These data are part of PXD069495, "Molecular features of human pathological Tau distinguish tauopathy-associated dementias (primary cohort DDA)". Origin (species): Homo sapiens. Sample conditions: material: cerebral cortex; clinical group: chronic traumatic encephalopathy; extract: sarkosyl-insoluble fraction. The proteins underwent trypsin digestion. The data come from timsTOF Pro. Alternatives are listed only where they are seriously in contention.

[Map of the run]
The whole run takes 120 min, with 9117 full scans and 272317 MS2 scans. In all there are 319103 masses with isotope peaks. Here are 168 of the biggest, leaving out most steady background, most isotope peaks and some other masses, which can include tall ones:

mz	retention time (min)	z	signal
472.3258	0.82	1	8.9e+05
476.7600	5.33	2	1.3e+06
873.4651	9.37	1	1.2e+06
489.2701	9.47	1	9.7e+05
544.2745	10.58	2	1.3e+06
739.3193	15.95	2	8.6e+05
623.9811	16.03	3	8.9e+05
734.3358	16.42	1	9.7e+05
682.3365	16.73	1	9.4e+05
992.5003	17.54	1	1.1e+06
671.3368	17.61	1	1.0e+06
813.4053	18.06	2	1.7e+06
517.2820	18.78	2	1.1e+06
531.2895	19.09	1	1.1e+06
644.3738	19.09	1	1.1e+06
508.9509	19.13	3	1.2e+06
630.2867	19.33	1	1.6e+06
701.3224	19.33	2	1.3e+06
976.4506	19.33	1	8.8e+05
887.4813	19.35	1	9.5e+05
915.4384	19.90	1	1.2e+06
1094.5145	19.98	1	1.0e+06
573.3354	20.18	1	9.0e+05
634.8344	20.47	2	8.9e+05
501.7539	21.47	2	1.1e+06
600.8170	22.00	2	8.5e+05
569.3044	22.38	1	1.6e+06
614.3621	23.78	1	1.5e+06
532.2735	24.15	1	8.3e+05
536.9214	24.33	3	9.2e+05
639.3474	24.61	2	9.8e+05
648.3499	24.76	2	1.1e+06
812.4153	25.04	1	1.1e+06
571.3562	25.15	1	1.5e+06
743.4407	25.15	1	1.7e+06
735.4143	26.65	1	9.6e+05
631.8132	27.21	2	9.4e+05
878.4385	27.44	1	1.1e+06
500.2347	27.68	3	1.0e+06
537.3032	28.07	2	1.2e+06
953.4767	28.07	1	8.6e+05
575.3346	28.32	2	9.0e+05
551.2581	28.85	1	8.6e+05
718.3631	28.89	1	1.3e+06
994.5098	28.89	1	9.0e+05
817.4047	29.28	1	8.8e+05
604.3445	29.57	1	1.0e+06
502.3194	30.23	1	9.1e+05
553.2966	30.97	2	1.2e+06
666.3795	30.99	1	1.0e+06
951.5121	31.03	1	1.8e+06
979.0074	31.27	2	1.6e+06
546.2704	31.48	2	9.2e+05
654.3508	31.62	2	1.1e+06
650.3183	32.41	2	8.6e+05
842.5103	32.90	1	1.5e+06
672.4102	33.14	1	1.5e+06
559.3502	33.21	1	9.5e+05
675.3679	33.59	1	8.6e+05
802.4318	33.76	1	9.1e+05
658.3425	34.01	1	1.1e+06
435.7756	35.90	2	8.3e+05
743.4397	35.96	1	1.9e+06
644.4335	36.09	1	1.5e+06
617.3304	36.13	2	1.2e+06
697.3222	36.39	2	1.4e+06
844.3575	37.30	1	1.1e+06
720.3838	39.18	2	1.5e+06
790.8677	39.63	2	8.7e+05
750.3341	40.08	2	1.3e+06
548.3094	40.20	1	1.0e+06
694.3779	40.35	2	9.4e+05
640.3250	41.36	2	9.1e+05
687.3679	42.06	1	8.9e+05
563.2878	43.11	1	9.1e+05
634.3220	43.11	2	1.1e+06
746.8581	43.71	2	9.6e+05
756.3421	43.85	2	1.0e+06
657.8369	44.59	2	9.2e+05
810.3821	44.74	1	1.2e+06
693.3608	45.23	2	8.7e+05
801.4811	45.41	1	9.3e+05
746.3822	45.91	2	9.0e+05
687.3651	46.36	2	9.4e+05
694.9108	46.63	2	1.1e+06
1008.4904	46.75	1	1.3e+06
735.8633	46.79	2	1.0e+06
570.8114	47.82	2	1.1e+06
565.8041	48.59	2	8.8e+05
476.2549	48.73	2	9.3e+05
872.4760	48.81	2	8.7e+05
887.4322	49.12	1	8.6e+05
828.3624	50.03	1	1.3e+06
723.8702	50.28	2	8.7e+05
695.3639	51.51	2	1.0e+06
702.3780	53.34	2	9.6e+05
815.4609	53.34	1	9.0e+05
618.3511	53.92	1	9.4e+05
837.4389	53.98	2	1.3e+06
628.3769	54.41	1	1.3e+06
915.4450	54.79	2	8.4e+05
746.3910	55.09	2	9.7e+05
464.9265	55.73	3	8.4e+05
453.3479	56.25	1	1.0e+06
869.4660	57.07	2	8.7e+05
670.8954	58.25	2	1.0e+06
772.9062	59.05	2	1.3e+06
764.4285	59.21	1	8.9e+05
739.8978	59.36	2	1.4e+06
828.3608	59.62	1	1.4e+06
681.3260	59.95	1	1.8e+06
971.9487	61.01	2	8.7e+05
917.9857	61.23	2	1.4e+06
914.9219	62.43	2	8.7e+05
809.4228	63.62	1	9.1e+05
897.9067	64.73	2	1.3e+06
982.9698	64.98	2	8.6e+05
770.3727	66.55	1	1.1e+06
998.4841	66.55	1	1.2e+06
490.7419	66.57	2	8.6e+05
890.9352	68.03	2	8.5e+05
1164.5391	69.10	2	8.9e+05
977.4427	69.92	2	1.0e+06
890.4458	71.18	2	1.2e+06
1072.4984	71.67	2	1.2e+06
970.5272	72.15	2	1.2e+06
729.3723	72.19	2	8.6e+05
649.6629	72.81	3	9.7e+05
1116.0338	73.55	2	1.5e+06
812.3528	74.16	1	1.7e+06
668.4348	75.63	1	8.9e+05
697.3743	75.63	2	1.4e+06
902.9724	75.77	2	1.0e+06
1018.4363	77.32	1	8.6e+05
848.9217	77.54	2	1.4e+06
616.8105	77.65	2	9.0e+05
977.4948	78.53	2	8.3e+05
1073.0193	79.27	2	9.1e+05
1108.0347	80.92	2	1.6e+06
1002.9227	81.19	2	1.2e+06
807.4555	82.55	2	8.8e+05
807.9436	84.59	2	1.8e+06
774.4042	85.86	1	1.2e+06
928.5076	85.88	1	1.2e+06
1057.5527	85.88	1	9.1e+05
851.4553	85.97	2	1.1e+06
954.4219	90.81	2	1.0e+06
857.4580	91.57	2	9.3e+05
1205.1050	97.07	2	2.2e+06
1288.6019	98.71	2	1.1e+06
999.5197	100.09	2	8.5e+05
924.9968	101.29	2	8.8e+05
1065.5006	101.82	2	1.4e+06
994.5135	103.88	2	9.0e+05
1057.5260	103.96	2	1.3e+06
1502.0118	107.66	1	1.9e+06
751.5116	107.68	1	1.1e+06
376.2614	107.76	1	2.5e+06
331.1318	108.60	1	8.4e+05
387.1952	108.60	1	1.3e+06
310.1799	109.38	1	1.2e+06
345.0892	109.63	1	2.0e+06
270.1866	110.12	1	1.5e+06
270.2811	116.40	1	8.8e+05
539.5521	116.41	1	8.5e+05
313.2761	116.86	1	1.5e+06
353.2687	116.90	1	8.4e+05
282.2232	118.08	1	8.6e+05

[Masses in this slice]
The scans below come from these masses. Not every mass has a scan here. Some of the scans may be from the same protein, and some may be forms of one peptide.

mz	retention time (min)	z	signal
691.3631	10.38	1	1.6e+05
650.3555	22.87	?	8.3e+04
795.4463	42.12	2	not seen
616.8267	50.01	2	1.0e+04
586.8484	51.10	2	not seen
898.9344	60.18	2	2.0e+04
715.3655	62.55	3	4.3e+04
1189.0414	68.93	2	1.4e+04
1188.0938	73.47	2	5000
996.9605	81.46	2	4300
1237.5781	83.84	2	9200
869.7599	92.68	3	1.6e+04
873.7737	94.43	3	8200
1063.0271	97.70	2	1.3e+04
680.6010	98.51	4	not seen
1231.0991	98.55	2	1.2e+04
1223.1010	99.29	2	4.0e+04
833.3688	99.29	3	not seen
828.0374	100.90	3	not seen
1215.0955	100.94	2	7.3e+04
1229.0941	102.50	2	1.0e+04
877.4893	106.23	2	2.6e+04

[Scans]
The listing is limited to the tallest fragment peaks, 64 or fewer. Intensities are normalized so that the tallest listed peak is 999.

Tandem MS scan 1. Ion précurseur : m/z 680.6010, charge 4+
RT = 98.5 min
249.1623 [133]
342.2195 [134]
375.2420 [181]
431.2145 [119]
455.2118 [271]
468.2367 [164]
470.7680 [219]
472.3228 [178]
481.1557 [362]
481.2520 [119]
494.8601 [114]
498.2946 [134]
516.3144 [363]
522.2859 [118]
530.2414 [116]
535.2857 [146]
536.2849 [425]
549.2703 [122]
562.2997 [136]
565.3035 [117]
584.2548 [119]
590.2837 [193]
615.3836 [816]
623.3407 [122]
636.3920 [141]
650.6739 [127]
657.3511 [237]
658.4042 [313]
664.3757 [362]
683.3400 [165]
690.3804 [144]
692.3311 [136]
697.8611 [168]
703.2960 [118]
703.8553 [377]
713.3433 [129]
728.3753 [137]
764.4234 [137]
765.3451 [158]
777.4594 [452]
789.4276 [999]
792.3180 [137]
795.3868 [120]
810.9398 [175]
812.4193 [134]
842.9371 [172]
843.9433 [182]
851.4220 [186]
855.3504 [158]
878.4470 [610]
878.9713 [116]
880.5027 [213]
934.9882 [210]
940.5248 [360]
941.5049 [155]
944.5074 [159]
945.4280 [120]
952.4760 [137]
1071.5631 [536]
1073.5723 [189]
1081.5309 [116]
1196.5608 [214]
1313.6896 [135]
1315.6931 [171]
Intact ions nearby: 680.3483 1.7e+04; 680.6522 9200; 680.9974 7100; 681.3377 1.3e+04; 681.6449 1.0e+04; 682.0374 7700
Ion assignments: 789.43: y6, 615.38: y5, 1071.56: b9, 777.46: b7, 536.28: b9 2+, 703.86: y11 2+, 516.31: y4, 664.38: b6, 940.52: b8, 455.21: internal-EPID, 657.35: b11 2+, 470.77: b8 2+, 1196.56: y9, 468.24: y7-NH3 2+, 792.32: internal-PIDEYC[Propionamide], 1313.69: b11, 565.30: b5, 530.24: internal-C[Propionamide]VQQ, 1081.53: y8
Peptide candidates:
* KHGLEVIYMIEPIDEYC[Propionamide]VQQLK (0.99)
Source protein: Heat shock protein HSP 90-alpha (HSP90AA1, P07900)

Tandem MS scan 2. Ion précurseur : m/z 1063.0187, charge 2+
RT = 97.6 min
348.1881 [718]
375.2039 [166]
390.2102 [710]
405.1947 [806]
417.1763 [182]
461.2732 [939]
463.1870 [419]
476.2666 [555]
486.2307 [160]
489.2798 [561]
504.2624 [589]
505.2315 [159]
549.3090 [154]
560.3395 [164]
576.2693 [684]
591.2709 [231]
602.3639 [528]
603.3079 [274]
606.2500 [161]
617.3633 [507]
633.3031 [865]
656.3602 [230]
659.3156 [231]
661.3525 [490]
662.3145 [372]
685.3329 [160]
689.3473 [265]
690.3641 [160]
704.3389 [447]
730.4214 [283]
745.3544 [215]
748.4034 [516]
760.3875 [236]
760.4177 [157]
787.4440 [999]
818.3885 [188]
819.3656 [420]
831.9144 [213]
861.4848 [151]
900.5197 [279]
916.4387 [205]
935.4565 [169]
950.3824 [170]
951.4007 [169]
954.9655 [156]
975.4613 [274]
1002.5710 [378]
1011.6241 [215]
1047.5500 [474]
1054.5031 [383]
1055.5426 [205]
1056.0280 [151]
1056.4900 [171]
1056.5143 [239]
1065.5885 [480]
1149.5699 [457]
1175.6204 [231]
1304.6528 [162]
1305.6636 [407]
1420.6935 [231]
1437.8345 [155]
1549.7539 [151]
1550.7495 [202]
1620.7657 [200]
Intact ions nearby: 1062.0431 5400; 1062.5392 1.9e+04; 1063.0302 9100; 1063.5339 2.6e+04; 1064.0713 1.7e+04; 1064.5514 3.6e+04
Ion assignments: 787.44: y7, 390.21: y3, 576.27: b5, 489.28: y4, 602.36: y5, 463.19: b4, 1054.50: precursor-NH3 2+, 730.42: y6, 900.52: y8, 1175.62: y10, 831.91: y15 2+, 1550.75: y14 M+1, 950.38: b9, 375.20: internal-FLGG, 1304.65: y11, 1549.75: y14
Peptide candidates:
* EADFLGGMEC[Propionamide]TLGQIVSQR (0.99)
Source protein: Copine-4 (CPNE4, Q96A23)
Probable co-eluting peptide: FAWVEADGVNC[Propionamide]IMGVLSNK [z=2] - 348.19: y3, 405.19: b3, 461.27: y4, 504.26: b4, 560.34: y5, 617.36: y6, 633.30: b5, 704.34: b6, 748.40: y7, 819.37: b7, 861.48: y8, 975.46: b9, 1149.57: y10, 1305.66: y12, 1420.69: y13, 1620.77: y15

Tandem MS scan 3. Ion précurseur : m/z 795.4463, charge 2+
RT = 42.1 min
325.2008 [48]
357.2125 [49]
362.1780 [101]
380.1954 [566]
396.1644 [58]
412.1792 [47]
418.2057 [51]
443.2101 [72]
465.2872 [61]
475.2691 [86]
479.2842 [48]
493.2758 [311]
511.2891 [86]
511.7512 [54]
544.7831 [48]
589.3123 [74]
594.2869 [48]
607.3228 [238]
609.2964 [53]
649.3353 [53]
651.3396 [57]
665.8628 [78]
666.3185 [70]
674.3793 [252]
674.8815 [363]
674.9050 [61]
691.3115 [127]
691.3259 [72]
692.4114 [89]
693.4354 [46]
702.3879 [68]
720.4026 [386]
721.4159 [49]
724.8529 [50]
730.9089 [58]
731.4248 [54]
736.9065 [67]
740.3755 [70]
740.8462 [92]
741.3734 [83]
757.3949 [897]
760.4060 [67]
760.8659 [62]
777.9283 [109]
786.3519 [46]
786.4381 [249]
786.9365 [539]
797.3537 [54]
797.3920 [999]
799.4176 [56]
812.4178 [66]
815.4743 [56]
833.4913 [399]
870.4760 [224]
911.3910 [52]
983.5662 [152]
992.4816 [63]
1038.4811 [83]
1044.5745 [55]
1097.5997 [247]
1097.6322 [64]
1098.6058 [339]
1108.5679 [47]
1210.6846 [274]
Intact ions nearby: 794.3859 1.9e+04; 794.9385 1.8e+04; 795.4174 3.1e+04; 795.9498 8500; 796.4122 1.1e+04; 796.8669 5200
Ion assignments: 757.39: y6, 380.20: b3, 786.94: precursor-NH3 2+, 833.49: b7, 720.40: b6, 674.88: y11 2+ M+1, 493.28: b4, 1210.68: y10, 674.38: y11 2+, 786.44: precursor-H2O 2+, 1097.60: y9, 607.32: b5, 870.48: y7, 983.57: y8, 362.18: b3-H2O, 692.41: a6, 475.27: b4-H2O, 665.86: y11-NH3 2+, 589.31: b5-H2O, 740.38: y6-NH3, 702.39: b6-H2O, 730.91: y12 2+, 815.47: b7-H2O, 1044.57: b9, 418.21: y3
Peptide candidates:
* ELHINLIPNKQDR (0.99)
Source protein: Heat shock protein HSP 90-alpha (HSP90AA1, P07900)

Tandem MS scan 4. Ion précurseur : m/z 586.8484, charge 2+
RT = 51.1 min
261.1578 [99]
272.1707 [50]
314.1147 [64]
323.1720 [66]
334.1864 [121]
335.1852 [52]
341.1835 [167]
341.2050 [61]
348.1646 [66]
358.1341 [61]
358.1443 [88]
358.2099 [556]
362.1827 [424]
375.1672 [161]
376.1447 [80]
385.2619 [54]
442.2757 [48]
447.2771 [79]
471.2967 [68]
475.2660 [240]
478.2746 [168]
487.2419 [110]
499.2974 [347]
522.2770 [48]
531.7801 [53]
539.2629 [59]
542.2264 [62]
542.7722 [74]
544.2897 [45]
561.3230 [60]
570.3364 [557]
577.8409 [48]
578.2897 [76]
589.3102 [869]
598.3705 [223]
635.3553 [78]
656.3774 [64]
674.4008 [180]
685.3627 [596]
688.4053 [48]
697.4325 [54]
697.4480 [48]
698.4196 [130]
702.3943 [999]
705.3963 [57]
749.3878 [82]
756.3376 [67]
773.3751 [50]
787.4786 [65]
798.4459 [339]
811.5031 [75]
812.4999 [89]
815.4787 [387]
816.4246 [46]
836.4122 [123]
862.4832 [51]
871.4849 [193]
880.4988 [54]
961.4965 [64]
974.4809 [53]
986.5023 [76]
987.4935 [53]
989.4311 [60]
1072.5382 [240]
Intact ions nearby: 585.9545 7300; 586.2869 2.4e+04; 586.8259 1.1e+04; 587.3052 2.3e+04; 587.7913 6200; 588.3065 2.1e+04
Ion assignments: 702.39: b6, 589.31: b5, 685.36: b6-NH3, 358.21: y3, 362.18: b3, 815.48: b7, 798.45: b7-NH3, 475.27: b4, 674.40: a6, 478.27: internal-LHIN, 341.18: y3-NH3, 698.42: y6, 334.19: a3, 261.16: y2, 811.50: y7, 471.30: y4, 787.48: a7, 341.21: y6-NH3 2+, 577.84: precursor-H2O 2+
Peptide candidates:
* [Glu->pyro-Glu]-ELHINLIPNK (0.65)
* something unlisted (0.35)
Source protein: Heat shock protein HSP 90-alpha (HSP90AA1, P07900) (or a close relative), if the peptide is right

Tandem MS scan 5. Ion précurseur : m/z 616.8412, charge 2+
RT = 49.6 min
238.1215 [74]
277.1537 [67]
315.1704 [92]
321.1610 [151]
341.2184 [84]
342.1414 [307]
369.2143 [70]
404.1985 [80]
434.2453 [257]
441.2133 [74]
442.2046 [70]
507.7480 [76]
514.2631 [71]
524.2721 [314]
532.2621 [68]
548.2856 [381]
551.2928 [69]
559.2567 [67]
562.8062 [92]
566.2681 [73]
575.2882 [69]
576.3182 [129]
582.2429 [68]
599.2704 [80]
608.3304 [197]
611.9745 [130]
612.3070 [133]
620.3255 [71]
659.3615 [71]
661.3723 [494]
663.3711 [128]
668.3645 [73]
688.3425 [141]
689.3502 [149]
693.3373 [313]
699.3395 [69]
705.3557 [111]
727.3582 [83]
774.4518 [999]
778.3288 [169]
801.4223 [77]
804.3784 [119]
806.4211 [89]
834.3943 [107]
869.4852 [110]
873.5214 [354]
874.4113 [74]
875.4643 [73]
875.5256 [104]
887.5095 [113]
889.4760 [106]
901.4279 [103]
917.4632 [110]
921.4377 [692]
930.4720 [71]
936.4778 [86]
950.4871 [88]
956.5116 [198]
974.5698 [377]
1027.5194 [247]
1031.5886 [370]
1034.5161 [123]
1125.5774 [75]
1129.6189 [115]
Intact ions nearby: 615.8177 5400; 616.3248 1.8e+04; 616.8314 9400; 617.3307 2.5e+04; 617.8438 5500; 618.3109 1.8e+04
Ion assignments: 774.45: y6, 661.37: y5, 548.29: y4, 974.57: y8, 1031.59: y9, 873.52: y7, 342.14: b4-H2O, 434.25: y3, 608.33: precursor-NH3 2+, 321.16: y2, 341.22: internal-ILN, 441.21: b5-H2O, 668.36: b7-NH3, 551.29: y10-NH3 2+
Peptide candidates:
* NSGTVILNLC[Propionamide]K (0.99)
Source protein: Copine-4 (CPNE4, Q96A23)

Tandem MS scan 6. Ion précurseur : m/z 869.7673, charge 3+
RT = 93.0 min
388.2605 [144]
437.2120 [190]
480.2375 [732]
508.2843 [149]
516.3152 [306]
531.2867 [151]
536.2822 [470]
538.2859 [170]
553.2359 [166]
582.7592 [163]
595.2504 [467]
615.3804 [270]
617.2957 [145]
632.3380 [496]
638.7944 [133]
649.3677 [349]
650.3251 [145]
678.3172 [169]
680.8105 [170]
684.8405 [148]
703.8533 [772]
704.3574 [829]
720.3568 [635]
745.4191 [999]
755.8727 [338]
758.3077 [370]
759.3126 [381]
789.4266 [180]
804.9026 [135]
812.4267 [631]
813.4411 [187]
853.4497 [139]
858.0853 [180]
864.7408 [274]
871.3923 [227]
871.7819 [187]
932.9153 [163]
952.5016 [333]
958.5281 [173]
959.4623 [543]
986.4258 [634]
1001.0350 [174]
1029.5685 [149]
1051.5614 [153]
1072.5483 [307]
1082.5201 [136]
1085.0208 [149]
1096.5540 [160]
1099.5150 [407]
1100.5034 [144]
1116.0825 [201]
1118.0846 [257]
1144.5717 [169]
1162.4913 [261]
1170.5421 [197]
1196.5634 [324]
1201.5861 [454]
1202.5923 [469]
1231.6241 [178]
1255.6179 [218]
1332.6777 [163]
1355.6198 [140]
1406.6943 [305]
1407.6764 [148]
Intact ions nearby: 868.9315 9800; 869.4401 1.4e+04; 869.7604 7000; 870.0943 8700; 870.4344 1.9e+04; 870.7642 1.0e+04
Compared with scan 1, the neutral mass is about 112.09 Da lighter. Recurring here: that scan's y4, y5, y6, y9 and y11 2+. Shifted by that mass, divided by the ion's charge: scan 1's b9 to 959.46 (b8 here), b9 2+ to 480.24 (b8 2+ here), b11 to 1201.59 (b10 here).
Ion assignments: 704.36: y11 2+ M+1, 703.85: y11 2+, 480.24: b8 2+, 812.43: b7, 959.46: b8, 536.28: b5, 1202.59: b10 M+1, 1201.59: b10, 649.37: b6, 952.50: y7, 1196.56: y9, 1072.55: b9, 516.32: y4, 1406.69: y11, 615.38: y5, 437.21: b4, 789.43: y6, 553.24: internal-YM[Oxidation]IE, 508.28: a5, 388.26: y3
Peptide candidates:
* HGLEVIYM[Oxidation]IEPIDEYC[Propionamide]VQQLK (0.99)
Source protein: Heat shock protein HSP 90-alpha (HSP90AA1, P07900)
Probable co-eluting peptide: LNEDMAC[Propionamide]SVAGITSDANVLTNELR [z=3] - 531.29: y4, 632.34: y5, 745.42: y6, 958.53: y8, 1029.57: y9, 1162.49: b11, 1231.62: y11, 1332.68: y12

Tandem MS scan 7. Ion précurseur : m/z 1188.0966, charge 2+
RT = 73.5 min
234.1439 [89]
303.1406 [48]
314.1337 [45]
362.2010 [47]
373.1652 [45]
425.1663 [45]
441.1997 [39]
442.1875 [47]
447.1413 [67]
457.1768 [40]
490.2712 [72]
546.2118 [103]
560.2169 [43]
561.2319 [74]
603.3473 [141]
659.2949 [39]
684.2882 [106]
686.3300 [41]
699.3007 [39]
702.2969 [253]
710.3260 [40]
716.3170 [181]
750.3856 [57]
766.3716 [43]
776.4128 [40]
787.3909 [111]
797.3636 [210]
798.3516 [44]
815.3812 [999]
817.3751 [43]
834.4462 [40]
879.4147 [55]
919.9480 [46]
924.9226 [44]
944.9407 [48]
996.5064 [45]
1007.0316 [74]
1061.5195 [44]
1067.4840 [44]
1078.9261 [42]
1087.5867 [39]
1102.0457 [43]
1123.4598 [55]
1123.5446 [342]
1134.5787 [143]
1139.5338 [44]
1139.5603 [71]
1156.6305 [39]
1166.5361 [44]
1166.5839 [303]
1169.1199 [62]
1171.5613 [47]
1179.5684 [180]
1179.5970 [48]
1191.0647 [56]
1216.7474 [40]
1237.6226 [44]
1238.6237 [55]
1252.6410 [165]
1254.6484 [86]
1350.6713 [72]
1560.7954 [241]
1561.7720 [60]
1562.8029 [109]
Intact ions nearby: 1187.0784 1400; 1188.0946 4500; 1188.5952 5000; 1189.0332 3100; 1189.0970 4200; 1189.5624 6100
Ion assignments: 815.38: b8, 1123.54: y9, 702.30: b7, 1560.80: y13, 797.36: b8-H2O, 1179.57: precursor-NH3 2+, 1252.64: b12, 603.35: y5, 684.29: b7-H2O, 234.14: y2, 490.27: y4, 1350.67: y11, 1139.56: b11, 750.39: y6, 879.41: y7, 362.20: y3
Peptide candidates:
* GVVDSEDLPLNISR[Deamidated]EM[Oxidation]LQQSK (0.90)
Source protein: Heat shock protein HSP 90-alpha (HSP90AA1, P07900) (or a close relative)

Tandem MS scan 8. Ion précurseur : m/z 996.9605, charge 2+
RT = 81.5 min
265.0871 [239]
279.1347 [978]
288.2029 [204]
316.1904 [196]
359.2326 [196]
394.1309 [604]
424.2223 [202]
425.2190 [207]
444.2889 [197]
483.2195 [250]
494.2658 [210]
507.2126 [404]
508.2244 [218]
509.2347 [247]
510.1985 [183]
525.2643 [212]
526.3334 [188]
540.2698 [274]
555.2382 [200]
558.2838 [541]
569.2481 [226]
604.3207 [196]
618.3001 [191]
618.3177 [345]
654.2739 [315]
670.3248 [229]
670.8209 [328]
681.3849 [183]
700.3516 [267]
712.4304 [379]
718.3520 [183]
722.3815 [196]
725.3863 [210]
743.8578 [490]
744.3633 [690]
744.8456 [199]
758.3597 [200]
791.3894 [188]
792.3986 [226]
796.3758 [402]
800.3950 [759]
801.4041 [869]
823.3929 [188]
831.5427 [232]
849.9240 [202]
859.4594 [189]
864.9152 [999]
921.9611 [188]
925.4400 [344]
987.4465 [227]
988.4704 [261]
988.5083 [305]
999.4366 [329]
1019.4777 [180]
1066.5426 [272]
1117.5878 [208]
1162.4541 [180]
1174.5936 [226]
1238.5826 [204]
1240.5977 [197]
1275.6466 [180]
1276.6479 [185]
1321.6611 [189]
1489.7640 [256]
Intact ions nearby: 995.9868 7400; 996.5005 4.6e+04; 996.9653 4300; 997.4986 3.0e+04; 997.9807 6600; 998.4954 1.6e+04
Ion assignments: 864.92: y14 2+, 800.40: y13 2+, 744.36: y12 2+ M+1, 394.13: b3, 743.86: y12 2+, 507.21: b4, 796.38: y6, 925.44: y7, 670.82: y11 2+ M+1, 654.27: b5, 265.09: b2, 670.32: y11 2+, 1238.58: y10, 424.22: y3, 791.39: y13-H2O 2+
Peptide candidates:
* C[Trioxidation]LELFTELAEDKENYK (0.85)
* something unlisted (0.15)
Source protein: Heat shock protein HSP 90-alpha (HSP90AA1, P07900)

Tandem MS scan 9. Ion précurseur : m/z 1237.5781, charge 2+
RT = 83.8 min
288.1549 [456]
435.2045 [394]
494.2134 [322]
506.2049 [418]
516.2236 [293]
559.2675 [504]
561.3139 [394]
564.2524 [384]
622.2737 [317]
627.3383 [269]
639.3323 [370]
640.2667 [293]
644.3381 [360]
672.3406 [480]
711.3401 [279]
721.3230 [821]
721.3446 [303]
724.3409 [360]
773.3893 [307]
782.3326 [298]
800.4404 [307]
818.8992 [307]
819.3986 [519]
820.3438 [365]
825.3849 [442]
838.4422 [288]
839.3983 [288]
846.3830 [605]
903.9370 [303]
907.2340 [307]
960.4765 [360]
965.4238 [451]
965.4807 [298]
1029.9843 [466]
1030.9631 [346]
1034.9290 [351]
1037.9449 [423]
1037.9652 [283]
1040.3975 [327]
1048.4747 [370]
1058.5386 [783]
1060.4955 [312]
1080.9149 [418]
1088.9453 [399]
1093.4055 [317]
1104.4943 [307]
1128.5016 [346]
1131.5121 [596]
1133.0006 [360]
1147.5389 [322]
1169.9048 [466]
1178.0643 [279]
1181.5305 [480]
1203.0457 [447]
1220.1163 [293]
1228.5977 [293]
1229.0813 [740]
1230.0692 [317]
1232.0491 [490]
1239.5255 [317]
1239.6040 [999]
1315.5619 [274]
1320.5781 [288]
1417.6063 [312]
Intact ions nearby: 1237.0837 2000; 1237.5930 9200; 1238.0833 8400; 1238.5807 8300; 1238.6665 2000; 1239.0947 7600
Ion assignments: 721.32: y6, 1058.54: b9, 1229.08: precursor-NH3 2+, 846.38: b7, 1131.51: y19 2+, 672.34: b6, 435.20: y3, 1228.60: precursor-H2O 2+, 1315.56: y11
Peptide candidates:
* LVTSPC[Propionamide]C[Propionamide]IVTSTYGWTANMER (0.90)
Source protein: Heat shock protein HSP 90-alpha (HSP90AA1, P07900)

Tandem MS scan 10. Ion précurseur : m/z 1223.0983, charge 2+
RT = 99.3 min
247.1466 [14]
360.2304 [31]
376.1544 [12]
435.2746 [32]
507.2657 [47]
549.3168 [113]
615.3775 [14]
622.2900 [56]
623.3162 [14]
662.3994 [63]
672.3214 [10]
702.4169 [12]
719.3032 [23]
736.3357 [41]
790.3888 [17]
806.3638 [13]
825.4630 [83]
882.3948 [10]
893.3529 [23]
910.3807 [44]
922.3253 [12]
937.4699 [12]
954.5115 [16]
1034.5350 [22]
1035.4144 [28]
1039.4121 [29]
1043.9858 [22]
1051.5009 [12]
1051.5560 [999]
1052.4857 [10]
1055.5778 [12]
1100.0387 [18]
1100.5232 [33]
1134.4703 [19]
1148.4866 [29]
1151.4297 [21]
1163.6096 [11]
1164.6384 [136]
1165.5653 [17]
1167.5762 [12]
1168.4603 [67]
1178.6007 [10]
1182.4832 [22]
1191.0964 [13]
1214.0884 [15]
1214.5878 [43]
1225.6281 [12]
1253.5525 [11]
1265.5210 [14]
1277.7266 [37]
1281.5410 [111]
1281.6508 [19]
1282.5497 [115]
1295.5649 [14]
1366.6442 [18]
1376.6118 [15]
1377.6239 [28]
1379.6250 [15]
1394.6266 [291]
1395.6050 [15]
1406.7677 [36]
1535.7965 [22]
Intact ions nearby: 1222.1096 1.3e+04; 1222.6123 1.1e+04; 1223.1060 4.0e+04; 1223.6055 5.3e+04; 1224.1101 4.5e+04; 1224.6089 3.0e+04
Ion assignments: 1051.56: y8, 1394.63: b11, 1164.64: y9, 1282.55: b10 M+1, 549.32: y4, 1281.54: b10, 825.46: y6, 1168.46: b9, 662.40: y5, 622.29: b5, 507.27: b4, 910.38: b7, 1214.59: precursor-NH3 2+, 736.34: b6, 1277.73: y10, 1406.77: y11, 435.27: y3, 360.23: b3, 1039.41: b8, 1377.62: b11-NH3, 893.35: b7-NH3, 719.30: b6-NH3, 1535.80: y12, 1034.54: y8-NH3, 1151.43: b9-NH3, 1366.64: a11, 1100.04: y17 2+, 954.51: y7, 1214.09: precursor-H2O 2+, 1376.61: b11-H2O, 247.15: b2, 1191.10: precursor-CH4SO 2+, 937.47: y7-NH3, 376.15: internal-IM[Oxidation]D, 1253.55: a10
Peptide candidates:
* VFIM[Oxidation]DNC[Propionamide]EELIPEYLNFIR (0.99)
Source protein: Heat shock protein HSP 90-alpha (HSP90AA1, P07900)

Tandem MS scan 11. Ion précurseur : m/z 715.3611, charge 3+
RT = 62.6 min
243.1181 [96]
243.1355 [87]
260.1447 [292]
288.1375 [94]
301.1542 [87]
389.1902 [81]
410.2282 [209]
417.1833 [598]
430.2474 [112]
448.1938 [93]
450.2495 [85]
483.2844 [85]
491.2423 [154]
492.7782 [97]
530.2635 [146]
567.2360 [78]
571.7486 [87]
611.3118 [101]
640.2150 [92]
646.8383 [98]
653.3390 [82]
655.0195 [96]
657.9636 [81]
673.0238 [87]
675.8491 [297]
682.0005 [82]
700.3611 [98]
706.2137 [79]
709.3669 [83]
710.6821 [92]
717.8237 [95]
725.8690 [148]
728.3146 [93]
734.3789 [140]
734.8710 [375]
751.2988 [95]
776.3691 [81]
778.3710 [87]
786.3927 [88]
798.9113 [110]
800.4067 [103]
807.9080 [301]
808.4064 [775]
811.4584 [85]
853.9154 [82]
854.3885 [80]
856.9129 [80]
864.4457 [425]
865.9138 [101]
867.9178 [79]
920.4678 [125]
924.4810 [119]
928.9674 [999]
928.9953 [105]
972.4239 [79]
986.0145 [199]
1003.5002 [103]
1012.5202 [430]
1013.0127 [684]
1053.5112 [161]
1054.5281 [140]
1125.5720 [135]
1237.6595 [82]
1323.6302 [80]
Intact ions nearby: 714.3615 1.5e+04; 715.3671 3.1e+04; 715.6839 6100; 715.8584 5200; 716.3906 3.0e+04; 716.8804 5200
Ion assignments: 928.97: y15 2+, 417.18: b3, 864.45: y14 2+, 807.91: y13 2+, 260.14: a2, 1053.51: y8, 725.87: y12-NH3 2+, 530.26: b4, 734.38: y12 2+, 920.47: y15-NH3 2+, 924.48: y7, 798.91: y13-H2O 2+, 288.14: b2, 778.37: b6, 709.37: precursor-H2O 3+, 1237.66: y10, 853.92: b14 2+, 389.19: a3
Peptide candidates:
* C[Propionamide]LELFTELAEDKENYKK (0.99)
Source protein: Heat shock protein HSP 90-alpha (HSP90AA1, P07900)

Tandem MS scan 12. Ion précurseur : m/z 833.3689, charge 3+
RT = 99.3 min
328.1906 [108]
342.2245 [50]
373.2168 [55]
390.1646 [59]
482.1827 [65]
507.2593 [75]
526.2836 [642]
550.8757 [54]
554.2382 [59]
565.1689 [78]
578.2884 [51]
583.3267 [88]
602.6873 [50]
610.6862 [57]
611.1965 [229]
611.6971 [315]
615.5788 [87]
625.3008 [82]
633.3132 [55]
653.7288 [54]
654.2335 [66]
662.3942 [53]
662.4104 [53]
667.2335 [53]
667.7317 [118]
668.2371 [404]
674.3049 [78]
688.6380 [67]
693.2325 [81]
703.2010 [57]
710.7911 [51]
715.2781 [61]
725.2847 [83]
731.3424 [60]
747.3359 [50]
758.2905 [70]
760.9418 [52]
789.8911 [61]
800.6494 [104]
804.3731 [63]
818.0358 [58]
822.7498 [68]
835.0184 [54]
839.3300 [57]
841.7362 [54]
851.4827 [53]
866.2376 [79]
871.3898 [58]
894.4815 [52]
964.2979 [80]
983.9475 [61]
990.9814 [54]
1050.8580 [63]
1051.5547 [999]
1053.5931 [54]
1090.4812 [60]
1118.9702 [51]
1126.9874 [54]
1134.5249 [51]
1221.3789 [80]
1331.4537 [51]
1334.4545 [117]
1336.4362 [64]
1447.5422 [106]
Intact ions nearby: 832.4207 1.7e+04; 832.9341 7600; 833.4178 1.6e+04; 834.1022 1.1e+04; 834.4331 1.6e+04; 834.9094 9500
Ion assignments: 1051.55: y8, 526.28: y8 2+, 1334.45: b10, 1447.54: b11, 1221.38: b9, 507.26: b4, 390.16: internal-PEY, 662.39: y5
Peptide candidates:
* VFIM[Oxidation]DNC[Propionamide]EELIPEYLNFIR with an iron(III) ion in place of three protons (+52.911 Da); the site is not settled (0.40)
* something unlisted (0.60)
Source protein: Heat shock protein HSP 90-alpha (HSP90AA1, P07900), if the peptide is right

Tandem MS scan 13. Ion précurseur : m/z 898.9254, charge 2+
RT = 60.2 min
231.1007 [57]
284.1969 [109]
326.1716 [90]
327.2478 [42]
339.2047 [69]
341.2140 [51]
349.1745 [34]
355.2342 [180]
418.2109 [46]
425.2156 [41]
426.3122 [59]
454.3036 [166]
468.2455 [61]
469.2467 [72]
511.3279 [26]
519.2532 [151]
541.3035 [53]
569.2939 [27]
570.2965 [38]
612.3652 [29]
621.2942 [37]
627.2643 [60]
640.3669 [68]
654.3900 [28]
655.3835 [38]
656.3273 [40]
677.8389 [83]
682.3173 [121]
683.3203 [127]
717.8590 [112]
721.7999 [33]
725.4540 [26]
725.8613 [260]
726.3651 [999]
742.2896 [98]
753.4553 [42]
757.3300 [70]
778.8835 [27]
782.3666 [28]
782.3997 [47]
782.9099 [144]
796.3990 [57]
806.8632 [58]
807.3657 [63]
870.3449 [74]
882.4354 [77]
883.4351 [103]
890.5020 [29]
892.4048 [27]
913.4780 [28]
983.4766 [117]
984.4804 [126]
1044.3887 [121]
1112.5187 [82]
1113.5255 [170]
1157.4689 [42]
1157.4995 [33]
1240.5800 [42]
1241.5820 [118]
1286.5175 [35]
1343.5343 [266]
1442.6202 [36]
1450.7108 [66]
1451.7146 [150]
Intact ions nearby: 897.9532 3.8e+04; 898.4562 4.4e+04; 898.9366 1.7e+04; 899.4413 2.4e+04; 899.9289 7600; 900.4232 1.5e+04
Ion assignments: 1343.53: y11, 355.23: b4, 454.30: b5, 1044.39: y8, 284.20: b3, 742.29: y6, 870.34: y7, 757.33: y13 2+, 640.37: b7, 807.37: y14 2+ M+1, 627.26: y5, 806.86: y14 2+, 1157.47: y9, 753.46: b8, 1442.62: y12, 1286.52: y10, 349.17: y3, 721.80: y12 2+, 511.33: b6, 725.45: a8
Peptide candidates:
* ALVAVGEIC[Propionamide]QDYDSDK (0.99)
Source protein: Copine-4 (CPNE4, Q96A23)

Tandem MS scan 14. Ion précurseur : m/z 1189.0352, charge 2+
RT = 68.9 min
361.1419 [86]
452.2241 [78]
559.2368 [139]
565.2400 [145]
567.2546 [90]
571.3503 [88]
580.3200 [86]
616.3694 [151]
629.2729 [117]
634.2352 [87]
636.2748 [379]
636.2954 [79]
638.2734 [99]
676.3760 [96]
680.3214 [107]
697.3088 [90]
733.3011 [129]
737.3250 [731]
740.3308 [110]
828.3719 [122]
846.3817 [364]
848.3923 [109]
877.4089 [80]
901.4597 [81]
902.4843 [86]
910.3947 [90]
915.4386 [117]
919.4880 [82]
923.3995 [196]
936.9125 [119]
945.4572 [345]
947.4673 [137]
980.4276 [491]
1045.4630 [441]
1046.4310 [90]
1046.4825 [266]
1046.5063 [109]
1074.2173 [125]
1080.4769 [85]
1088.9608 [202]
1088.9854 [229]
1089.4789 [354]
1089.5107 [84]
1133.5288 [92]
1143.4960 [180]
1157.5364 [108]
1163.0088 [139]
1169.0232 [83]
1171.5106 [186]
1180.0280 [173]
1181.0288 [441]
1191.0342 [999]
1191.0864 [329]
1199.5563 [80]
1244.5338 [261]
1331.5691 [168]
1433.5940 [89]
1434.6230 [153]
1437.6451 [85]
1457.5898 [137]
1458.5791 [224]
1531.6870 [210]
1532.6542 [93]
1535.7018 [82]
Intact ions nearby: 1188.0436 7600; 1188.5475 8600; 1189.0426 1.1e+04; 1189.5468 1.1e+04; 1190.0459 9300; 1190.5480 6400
Ion assignments: 737.33: y6, 980.43: y8, 1045.46: y17 2+, 636.27: y5, 846.38: b7, 1089.48: y18 2+ M+1, 945.46: b8, 1244.53: y10, 1088.99: y18 2+, 1531.69: y13, 923.40: y7, 1143.50: y9, 1180.03: precursor-H2O 2+, 1331.57: y11, 565.24: y4, 559.24: internal-PC[Propionamide]C[Propionamide]I, 733.30: b6, 828.37: b7-H2O, 1046.51: b9, 1133.53: b10, 1080.48: y18-NH3 2+
Peptide candidates:
* VTSPC[Propionamide]C[Propionamide]IVTSTYGWTANM[Oxidation]ER (0.99)
Source protein: Heat shock protein HSP 90-alpha (HSP90AA1, P07900)

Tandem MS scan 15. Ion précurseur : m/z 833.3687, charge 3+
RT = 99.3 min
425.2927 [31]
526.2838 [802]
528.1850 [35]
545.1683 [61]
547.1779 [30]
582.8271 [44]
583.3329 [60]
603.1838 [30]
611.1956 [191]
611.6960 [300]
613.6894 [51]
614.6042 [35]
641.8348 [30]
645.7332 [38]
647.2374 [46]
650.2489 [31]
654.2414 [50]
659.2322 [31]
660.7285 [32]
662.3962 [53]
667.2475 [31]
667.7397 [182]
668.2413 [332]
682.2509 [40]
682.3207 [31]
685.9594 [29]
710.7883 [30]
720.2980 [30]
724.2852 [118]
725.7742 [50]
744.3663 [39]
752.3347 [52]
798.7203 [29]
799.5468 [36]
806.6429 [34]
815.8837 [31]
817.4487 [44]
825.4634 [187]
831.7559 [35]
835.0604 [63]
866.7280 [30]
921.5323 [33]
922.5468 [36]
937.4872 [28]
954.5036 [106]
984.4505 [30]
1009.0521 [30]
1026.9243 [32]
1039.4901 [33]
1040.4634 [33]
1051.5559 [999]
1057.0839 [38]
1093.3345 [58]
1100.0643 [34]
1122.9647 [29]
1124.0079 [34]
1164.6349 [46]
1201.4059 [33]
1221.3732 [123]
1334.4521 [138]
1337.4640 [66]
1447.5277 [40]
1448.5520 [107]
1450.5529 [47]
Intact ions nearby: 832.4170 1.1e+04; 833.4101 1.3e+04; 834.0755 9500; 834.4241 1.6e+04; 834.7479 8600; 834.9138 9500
Ion assignments: 1051.56: y8, 526.28: y8 2+, 825.46: y6, 1334.45: b10, 1221.37: b9, 954.50: y7, 583.33: y9 2+ M+1, 662.40: y5, 1164.63: y9, 582.83: y9 2+, 1447.53: b11, 547.18: internal-NC[Propionamide]EE, 937.49: y7-NH3
Peptide candidates:
* VFIM[Oxidation]DNC[Propionamide]EELIPEYLNFIR + an iron(III) ion in place of three protons (+52.911 Da) (site open) (0.40)
* something unlisted (0.60)
Source protein: Heat shock protein HSP 90-alpha (HSP90AA1, P07900), if the peptide is right

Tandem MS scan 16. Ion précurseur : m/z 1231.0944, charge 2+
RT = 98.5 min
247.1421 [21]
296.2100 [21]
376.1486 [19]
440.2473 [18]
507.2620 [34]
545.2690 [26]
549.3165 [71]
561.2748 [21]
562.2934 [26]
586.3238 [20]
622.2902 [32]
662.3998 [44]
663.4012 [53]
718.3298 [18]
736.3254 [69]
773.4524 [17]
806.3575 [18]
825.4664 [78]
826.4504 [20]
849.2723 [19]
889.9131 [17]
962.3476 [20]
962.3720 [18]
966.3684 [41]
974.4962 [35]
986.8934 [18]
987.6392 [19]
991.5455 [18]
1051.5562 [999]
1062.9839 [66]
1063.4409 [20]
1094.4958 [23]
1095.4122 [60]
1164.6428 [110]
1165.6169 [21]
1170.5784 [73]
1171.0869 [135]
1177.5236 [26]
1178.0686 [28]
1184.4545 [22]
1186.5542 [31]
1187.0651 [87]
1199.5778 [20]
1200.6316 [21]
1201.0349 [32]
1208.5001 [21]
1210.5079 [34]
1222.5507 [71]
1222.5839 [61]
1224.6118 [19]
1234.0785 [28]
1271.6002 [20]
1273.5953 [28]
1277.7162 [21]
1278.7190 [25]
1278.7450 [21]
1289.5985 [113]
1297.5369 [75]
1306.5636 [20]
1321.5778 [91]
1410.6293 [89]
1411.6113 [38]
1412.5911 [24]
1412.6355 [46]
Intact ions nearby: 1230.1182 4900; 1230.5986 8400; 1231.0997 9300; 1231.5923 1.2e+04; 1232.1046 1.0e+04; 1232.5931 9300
Ion assignments: 1051.56: y8, 1164.64: y9, 1410.63: b11, 825.47: y6, 1297.54: b10, 549.32: y4, 1222.58: precursor-NH3 2+, 662.40: y5, 1278.72: y10 M+1, 1184.45: b9, 247.14: b2, 1277.72: y10
Peptide candidates:
* VFIM[Dioxidation]DNC[Propionamide]EELIPEYLNFIR (0.40)
* something unlisted (0.60)
Source protein: Heat shock protein HSP 90-alpha (HSP90AA1, P07900), if the peptide is right

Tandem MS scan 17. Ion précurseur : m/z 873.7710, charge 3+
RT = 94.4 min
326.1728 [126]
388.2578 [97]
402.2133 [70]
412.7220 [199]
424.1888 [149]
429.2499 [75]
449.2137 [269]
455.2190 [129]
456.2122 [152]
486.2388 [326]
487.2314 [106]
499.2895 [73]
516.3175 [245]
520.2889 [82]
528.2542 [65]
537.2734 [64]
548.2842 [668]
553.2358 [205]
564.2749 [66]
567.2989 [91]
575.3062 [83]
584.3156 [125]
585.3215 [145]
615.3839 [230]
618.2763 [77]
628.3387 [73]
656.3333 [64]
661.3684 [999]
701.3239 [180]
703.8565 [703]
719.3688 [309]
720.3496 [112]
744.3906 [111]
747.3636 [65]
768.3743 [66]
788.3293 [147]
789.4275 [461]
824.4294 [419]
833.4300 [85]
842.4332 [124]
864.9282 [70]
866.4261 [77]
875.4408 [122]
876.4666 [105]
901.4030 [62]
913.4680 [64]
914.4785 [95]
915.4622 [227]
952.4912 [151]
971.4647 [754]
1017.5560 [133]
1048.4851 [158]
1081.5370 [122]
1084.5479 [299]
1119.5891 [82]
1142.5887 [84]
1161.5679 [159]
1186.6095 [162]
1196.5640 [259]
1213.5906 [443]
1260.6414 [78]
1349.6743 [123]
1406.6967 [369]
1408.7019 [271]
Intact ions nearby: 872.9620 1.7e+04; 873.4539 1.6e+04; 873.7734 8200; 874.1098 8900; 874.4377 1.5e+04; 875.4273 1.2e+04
Ion assignments: 971.46: b8, 703.86: y11 2+, 789.43: y6, 1213.59: b10, 1406.70: y11, 486.24: b8 2+, 1084.55: b9, 1196.56: y9, 516.32: y4, 615.38: y5, 952.49: y7, 326.17: internal-PID, 1081.54: y8, 388.26: y3, 618.28: internal-PIDEY, 499.29: y4-NH3, 768.37: y12 2+, 564.27: b5
Peptide candidates:
* [Formyl]-HGLEVIYMIEPIDEYC[Propionamide]VQQLK (0.25)
* something unlisted (0.75)
Source protein: Heat shock protein HSP 90-alpha (HSP90AA1, P07900), if the peptide is right

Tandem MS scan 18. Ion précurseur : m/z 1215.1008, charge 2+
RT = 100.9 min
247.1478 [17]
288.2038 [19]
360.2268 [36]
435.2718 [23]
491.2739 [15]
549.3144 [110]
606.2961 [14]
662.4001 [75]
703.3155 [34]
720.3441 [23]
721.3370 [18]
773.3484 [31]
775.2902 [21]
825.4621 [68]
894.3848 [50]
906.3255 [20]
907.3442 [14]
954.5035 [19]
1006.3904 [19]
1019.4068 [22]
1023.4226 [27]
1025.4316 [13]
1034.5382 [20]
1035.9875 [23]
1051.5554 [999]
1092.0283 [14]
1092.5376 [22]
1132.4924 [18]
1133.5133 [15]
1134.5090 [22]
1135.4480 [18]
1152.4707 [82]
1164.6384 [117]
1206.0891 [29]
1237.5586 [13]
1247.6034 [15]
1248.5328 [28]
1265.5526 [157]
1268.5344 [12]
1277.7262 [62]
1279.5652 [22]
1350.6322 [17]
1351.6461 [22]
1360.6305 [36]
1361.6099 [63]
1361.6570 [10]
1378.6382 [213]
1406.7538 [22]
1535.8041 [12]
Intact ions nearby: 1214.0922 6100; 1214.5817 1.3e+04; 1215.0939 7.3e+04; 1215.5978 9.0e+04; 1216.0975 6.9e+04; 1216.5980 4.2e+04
Compared with scan 10, this peptide measures about 16.00 Da lighter. The peaks in common include scan 10's y4, y5, y6, y7, y8, y9, y10 and y12. Shifted by that mass: scan 10's b4 to 491.27, b5 to 606.30, b6 to 720.34, b7 to 894.38, b8 to 1023.42.
Ion assignments: 1051.56: y8, 1378.64: b11, 1265.55: b10, 1164.64: y9, 549.31: y4, 1152.47: b9, 662.40: y5, 825.46: y6, 1361.61: b11-NH3, 1277.73: y10, 894.38: b7, 360.23: b3, 1360.63: b11-H2O, 703.32: b6-NH3, 1206.09: precursor-H2O 2+, 1248.53: b10-NH3, 1023.42: b8, 435.27: y3, 720.34: b6, 1092.54: y17 2+ M+1, 1034.54: y8-NH3, 288.20: y2, 954.50: y7, 1135.45: b9-NH3, 491.27: b4, 606.30: b5, 1092.03: y17 2+, 1237.56: a10, 1535.80: y12
Peptide candidates:
* VFIMDNC[Propionamide]EELIPEYLNFIR (0.99)
Source protein: Heat shock protein HSP 90-alpha (HSP90AA1, P07900)

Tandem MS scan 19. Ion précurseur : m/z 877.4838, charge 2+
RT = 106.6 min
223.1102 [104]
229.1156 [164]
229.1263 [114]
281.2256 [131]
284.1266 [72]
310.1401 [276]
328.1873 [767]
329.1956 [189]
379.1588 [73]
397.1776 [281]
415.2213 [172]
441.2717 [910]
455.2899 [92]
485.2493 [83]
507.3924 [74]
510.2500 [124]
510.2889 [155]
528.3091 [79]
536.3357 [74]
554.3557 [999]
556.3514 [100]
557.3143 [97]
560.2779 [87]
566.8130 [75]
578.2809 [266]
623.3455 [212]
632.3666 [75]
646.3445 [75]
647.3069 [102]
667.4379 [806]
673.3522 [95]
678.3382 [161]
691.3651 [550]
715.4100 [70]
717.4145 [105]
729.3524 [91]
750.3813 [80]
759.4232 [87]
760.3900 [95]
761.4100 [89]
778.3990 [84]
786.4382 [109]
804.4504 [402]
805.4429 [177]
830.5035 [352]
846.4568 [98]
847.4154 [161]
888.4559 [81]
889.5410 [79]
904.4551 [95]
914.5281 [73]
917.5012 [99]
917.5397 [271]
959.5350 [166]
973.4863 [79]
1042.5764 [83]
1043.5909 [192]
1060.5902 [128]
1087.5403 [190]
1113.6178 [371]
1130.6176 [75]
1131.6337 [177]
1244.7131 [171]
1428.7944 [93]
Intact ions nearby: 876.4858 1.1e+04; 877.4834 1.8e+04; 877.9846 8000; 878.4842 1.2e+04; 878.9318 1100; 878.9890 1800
Ion assignments: 554.36: b5, 441.27: b4, 667.44: b6, 328.19: b3, 1113.62: b10-H2O, 830.50: b7, 397.18: y4, 310.14: y3, 623.35: y6, 1087.54: y10, 1131.63: b10, 415.22: internal-ETAL, 1244.71: b11, 959.54: b8, 229.12: b2, 1060.59: b9, 510.25: y5, 223.11: y2, 1042.58: b9-H2O, 536.34: b5-H2O, 379.16: y4-H2O
Peptide candidates:
* DLVILLYETALLSSGF (0.99)
Source protein: Heat shock protein HSP 90-alpha (HSP90AA1, P07900)

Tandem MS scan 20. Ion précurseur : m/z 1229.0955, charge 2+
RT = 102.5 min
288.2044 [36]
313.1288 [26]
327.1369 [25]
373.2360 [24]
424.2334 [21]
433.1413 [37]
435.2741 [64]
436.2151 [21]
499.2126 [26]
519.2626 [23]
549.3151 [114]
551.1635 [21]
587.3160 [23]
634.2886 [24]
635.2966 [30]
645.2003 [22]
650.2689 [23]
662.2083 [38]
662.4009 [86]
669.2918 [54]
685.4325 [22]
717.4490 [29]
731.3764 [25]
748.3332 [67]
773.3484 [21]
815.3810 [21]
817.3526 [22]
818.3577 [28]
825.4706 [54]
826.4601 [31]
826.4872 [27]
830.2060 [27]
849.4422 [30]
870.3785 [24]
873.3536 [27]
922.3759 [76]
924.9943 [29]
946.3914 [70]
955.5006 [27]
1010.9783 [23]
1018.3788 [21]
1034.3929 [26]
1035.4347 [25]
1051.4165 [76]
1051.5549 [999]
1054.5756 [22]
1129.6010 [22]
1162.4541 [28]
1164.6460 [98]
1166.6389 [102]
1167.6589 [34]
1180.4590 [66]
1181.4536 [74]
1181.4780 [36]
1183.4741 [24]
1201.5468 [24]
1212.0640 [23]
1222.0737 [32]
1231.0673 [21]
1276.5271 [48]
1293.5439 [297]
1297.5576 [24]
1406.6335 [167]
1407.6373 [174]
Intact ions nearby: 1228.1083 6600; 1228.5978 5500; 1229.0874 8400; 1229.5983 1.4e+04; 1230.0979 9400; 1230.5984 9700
Against scan 18, the neutral mass is about 27.99 Da heavier. The peaks in common include scan 18's y2, y3, y4, y5, y6, y8 and y9. Moved by the same mass: that scan's b4 to 519.26, b5 to 634.29, b6 to 748.33, b7 to 922.38, b8 to 1051.42.
Ion assignments: 1051.55: y8, 1293.54: b10, 1407.64: b11 M+1, 1406.63: b11, 549.32: y4, 1164.65: y9, 662.40: y5, 922.38: b7, 1051.42: b8, 1181.45: b9 M+1, 748.33: b6, 1180.46: b9, 435.27: y3, 825.47: y6, 1276.53: b10-NH3, 433.14: internal-C[Propionamide]EE, 288.20: y2, 1162.45: b9-H2O, 1034.39: b8-NH3, 634.29: b5, 519.26: b4
Peptide candidates:
* [Formyl]-VFIMDNC[Propionamide]EELIPEYLNFIR (0.85)
* something unlisted (0.15)
Source protein: Heat shock protein HSP 90-alpha (HSP90AA1, P07900)

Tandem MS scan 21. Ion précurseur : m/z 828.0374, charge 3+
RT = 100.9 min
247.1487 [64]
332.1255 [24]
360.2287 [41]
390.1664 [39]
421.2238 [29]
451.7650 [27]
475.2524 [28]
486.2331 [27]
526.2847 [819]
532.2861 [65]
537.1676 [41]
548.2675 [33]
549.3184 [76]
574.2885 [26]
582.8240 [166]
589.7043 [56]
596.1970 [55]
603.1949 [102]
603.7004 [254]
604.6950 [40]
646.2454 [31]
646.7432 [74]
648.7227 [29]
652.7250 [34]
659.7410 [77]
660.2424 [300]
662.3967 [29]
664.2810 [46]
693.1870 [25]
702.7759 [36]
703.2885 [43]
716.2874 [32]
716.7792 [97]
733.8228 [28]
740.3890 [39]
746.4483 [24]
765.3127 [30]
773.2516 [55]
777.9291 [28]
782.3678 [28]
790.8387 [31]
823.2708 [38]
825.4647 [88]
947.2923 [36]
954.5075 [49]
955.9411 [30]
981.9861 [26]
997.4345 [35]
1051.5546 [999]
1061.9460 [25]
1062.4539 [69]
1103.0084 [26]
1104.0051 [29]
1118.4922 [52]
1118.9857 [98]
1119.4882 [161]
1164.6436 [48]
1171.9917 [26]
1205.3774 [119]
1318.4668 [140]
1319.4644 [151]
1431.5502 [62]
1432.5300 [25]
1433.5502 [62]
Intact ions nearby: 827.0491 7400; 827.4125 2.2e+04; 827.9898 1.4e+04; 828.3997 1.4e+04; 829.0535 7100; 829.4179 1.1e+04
Compared with scan 18, this peptide measures about 52.90 Da heavier. Recurring here: that scan's b3, y4, y5, y6, y7, y8 and y9. Shifted by that mass: that scan's b6 to 773.25, b7 to 947.29, b9 to 1205.38, b10 to 1318.47, b11 to 1431.55.
Ion assignments: 1051.55: y8, 526.28: y8 2+, 582.82: y9 2+, 1119.49: y17 2+ M+2, 1319.46: b10 M+1, 1318.47: b10, 1205.38: b9, 1118.99: y17 2+ M+1, 825.46: y6, 549.32: y4, 532.29: y4-NH3, 247.15: b2, 1431.55: b11, 773.25: b6, 1118.49: y17 2+, 954.51: y7, 1164.64: y9, 360.23: b3, 390.17: internal-PEY, 947.29: b7, 662.40: y5, 1061.95: y16 2+
Peptide candidates:
* VFIMDNC[Propionamide]EELIPEYLNFIR, carrying an iron(III) ion in place of three protons (+52.911 Da) at an undetermined site (0.90)
Source protein: Heat shock protein HSP 90-alpha (HSP90AA1, P07900)

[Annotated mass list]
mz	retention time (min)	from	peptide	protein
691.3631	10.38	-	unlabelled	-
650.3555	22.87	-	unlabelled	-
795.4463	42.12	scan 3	ELHINLIPNKQDR	HSP90AA1
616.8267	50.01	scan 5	NSGTVILNLC[Propionamide]K	CPNE4
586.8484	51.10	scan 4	[Glu->pyro-Glu]-ELHINLIPNK (uncertain)	HSP90AA1 (or a close relative), if the peptide is right
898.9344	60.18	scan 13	ALVAVGEIC[Propionamide]QDYDSDK	CPNE4
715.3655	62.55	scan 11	C[Propionamide]LELFTELAEDKENYKK	HSP90AA1
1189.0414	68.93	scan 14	VTSPC[Propionamide]C[Propionamide]IVTSTYGWTANM[Oxidation]ER	HSP90AA1
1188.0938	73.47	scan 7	GVVDSEDLPLNISR[Deamidated]EM[Oxidation]LQQSK	HSP90AA1 (or a close relative)
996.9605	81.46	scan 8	C[Trioxidation]LELFTELAEDKENYK	HSP90AA1
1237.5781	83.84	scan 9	LVTSPC[Propionamide]C[Propionamide]IVTSTYGWTANMER	HSP90AA1
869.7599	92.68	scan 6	HGLEVIYM[Oxidation]IEPIDEYC[Propionamide]VQQLK	HSP90AA1
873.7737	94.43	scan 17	[Formyl]-HGLEVIYMIEPIDEYC[Propionamide]VQQLK (only a guess)	HSP90AA1, if the peptide is right
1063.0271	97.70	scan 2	EADFLGGMEC[Propionamide]TLGQIVSQR	CPNE4
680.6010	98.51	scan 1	KHGLEVIYMIEPIDEYC[Propionamide]VQQLK	HSP90AA1
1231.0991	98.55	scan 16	VFIM[Dioxidation]DNC[Propionamide]EELIPEYLNFIR (only a guess)	HSP90AA1, if the peptide is right
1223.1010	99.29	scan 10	VFIM[Oxidation]DNC[Propionamide]EELIPEYLNFIR	HSP90AA1
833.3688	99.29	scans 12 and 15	VFIM[Oxidation]DNC[Propionamide]EELIPEYLNFIR + an iron(III) ion in place of three protons (+52.911 Da) (site open) (only a guess)	HSP90AA1, if the peptide is right
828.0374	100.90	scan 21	VFIMDNC[Propionamide]EELIPEYLNFIR with an iron(III) ion in place of three protons (+52.911 Da) (unlocalised)	HSP90AA1
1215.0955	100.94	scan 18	VFIMDNC[Propionamide]EELIPEYLNFIR	HSP90AA1
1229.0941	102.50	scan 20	[Formyl]-VFIMDNC[Propionamide]EELIPEYLNFIR	HSP90AA1
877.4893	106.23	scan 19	DLVILLYETALLSSGF	HSP90AA1

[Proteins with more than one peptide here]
- Scans 1, 3, 6, 7, 8, 9, 10, 11, 14, 18, 19, 20 and 21: 10 peptides of Heat shock protein HSP 90-alpha (HSP90AA1, P07900). These scans cover residues 75-87, 368-407, 420-436, 513-534, 592-612 and 661-676 of its 732 residues. 1 of the peptides could also come from a close relative. Scans 4, 12, 15, 16 and 17 may belong here too.
- Scans 2, 5 and 13: 3 peptides of Copine-4 (CPNE4, Q96A23). These scans cover residues 107-125, 279-289 and 341-356 of its 557 residues.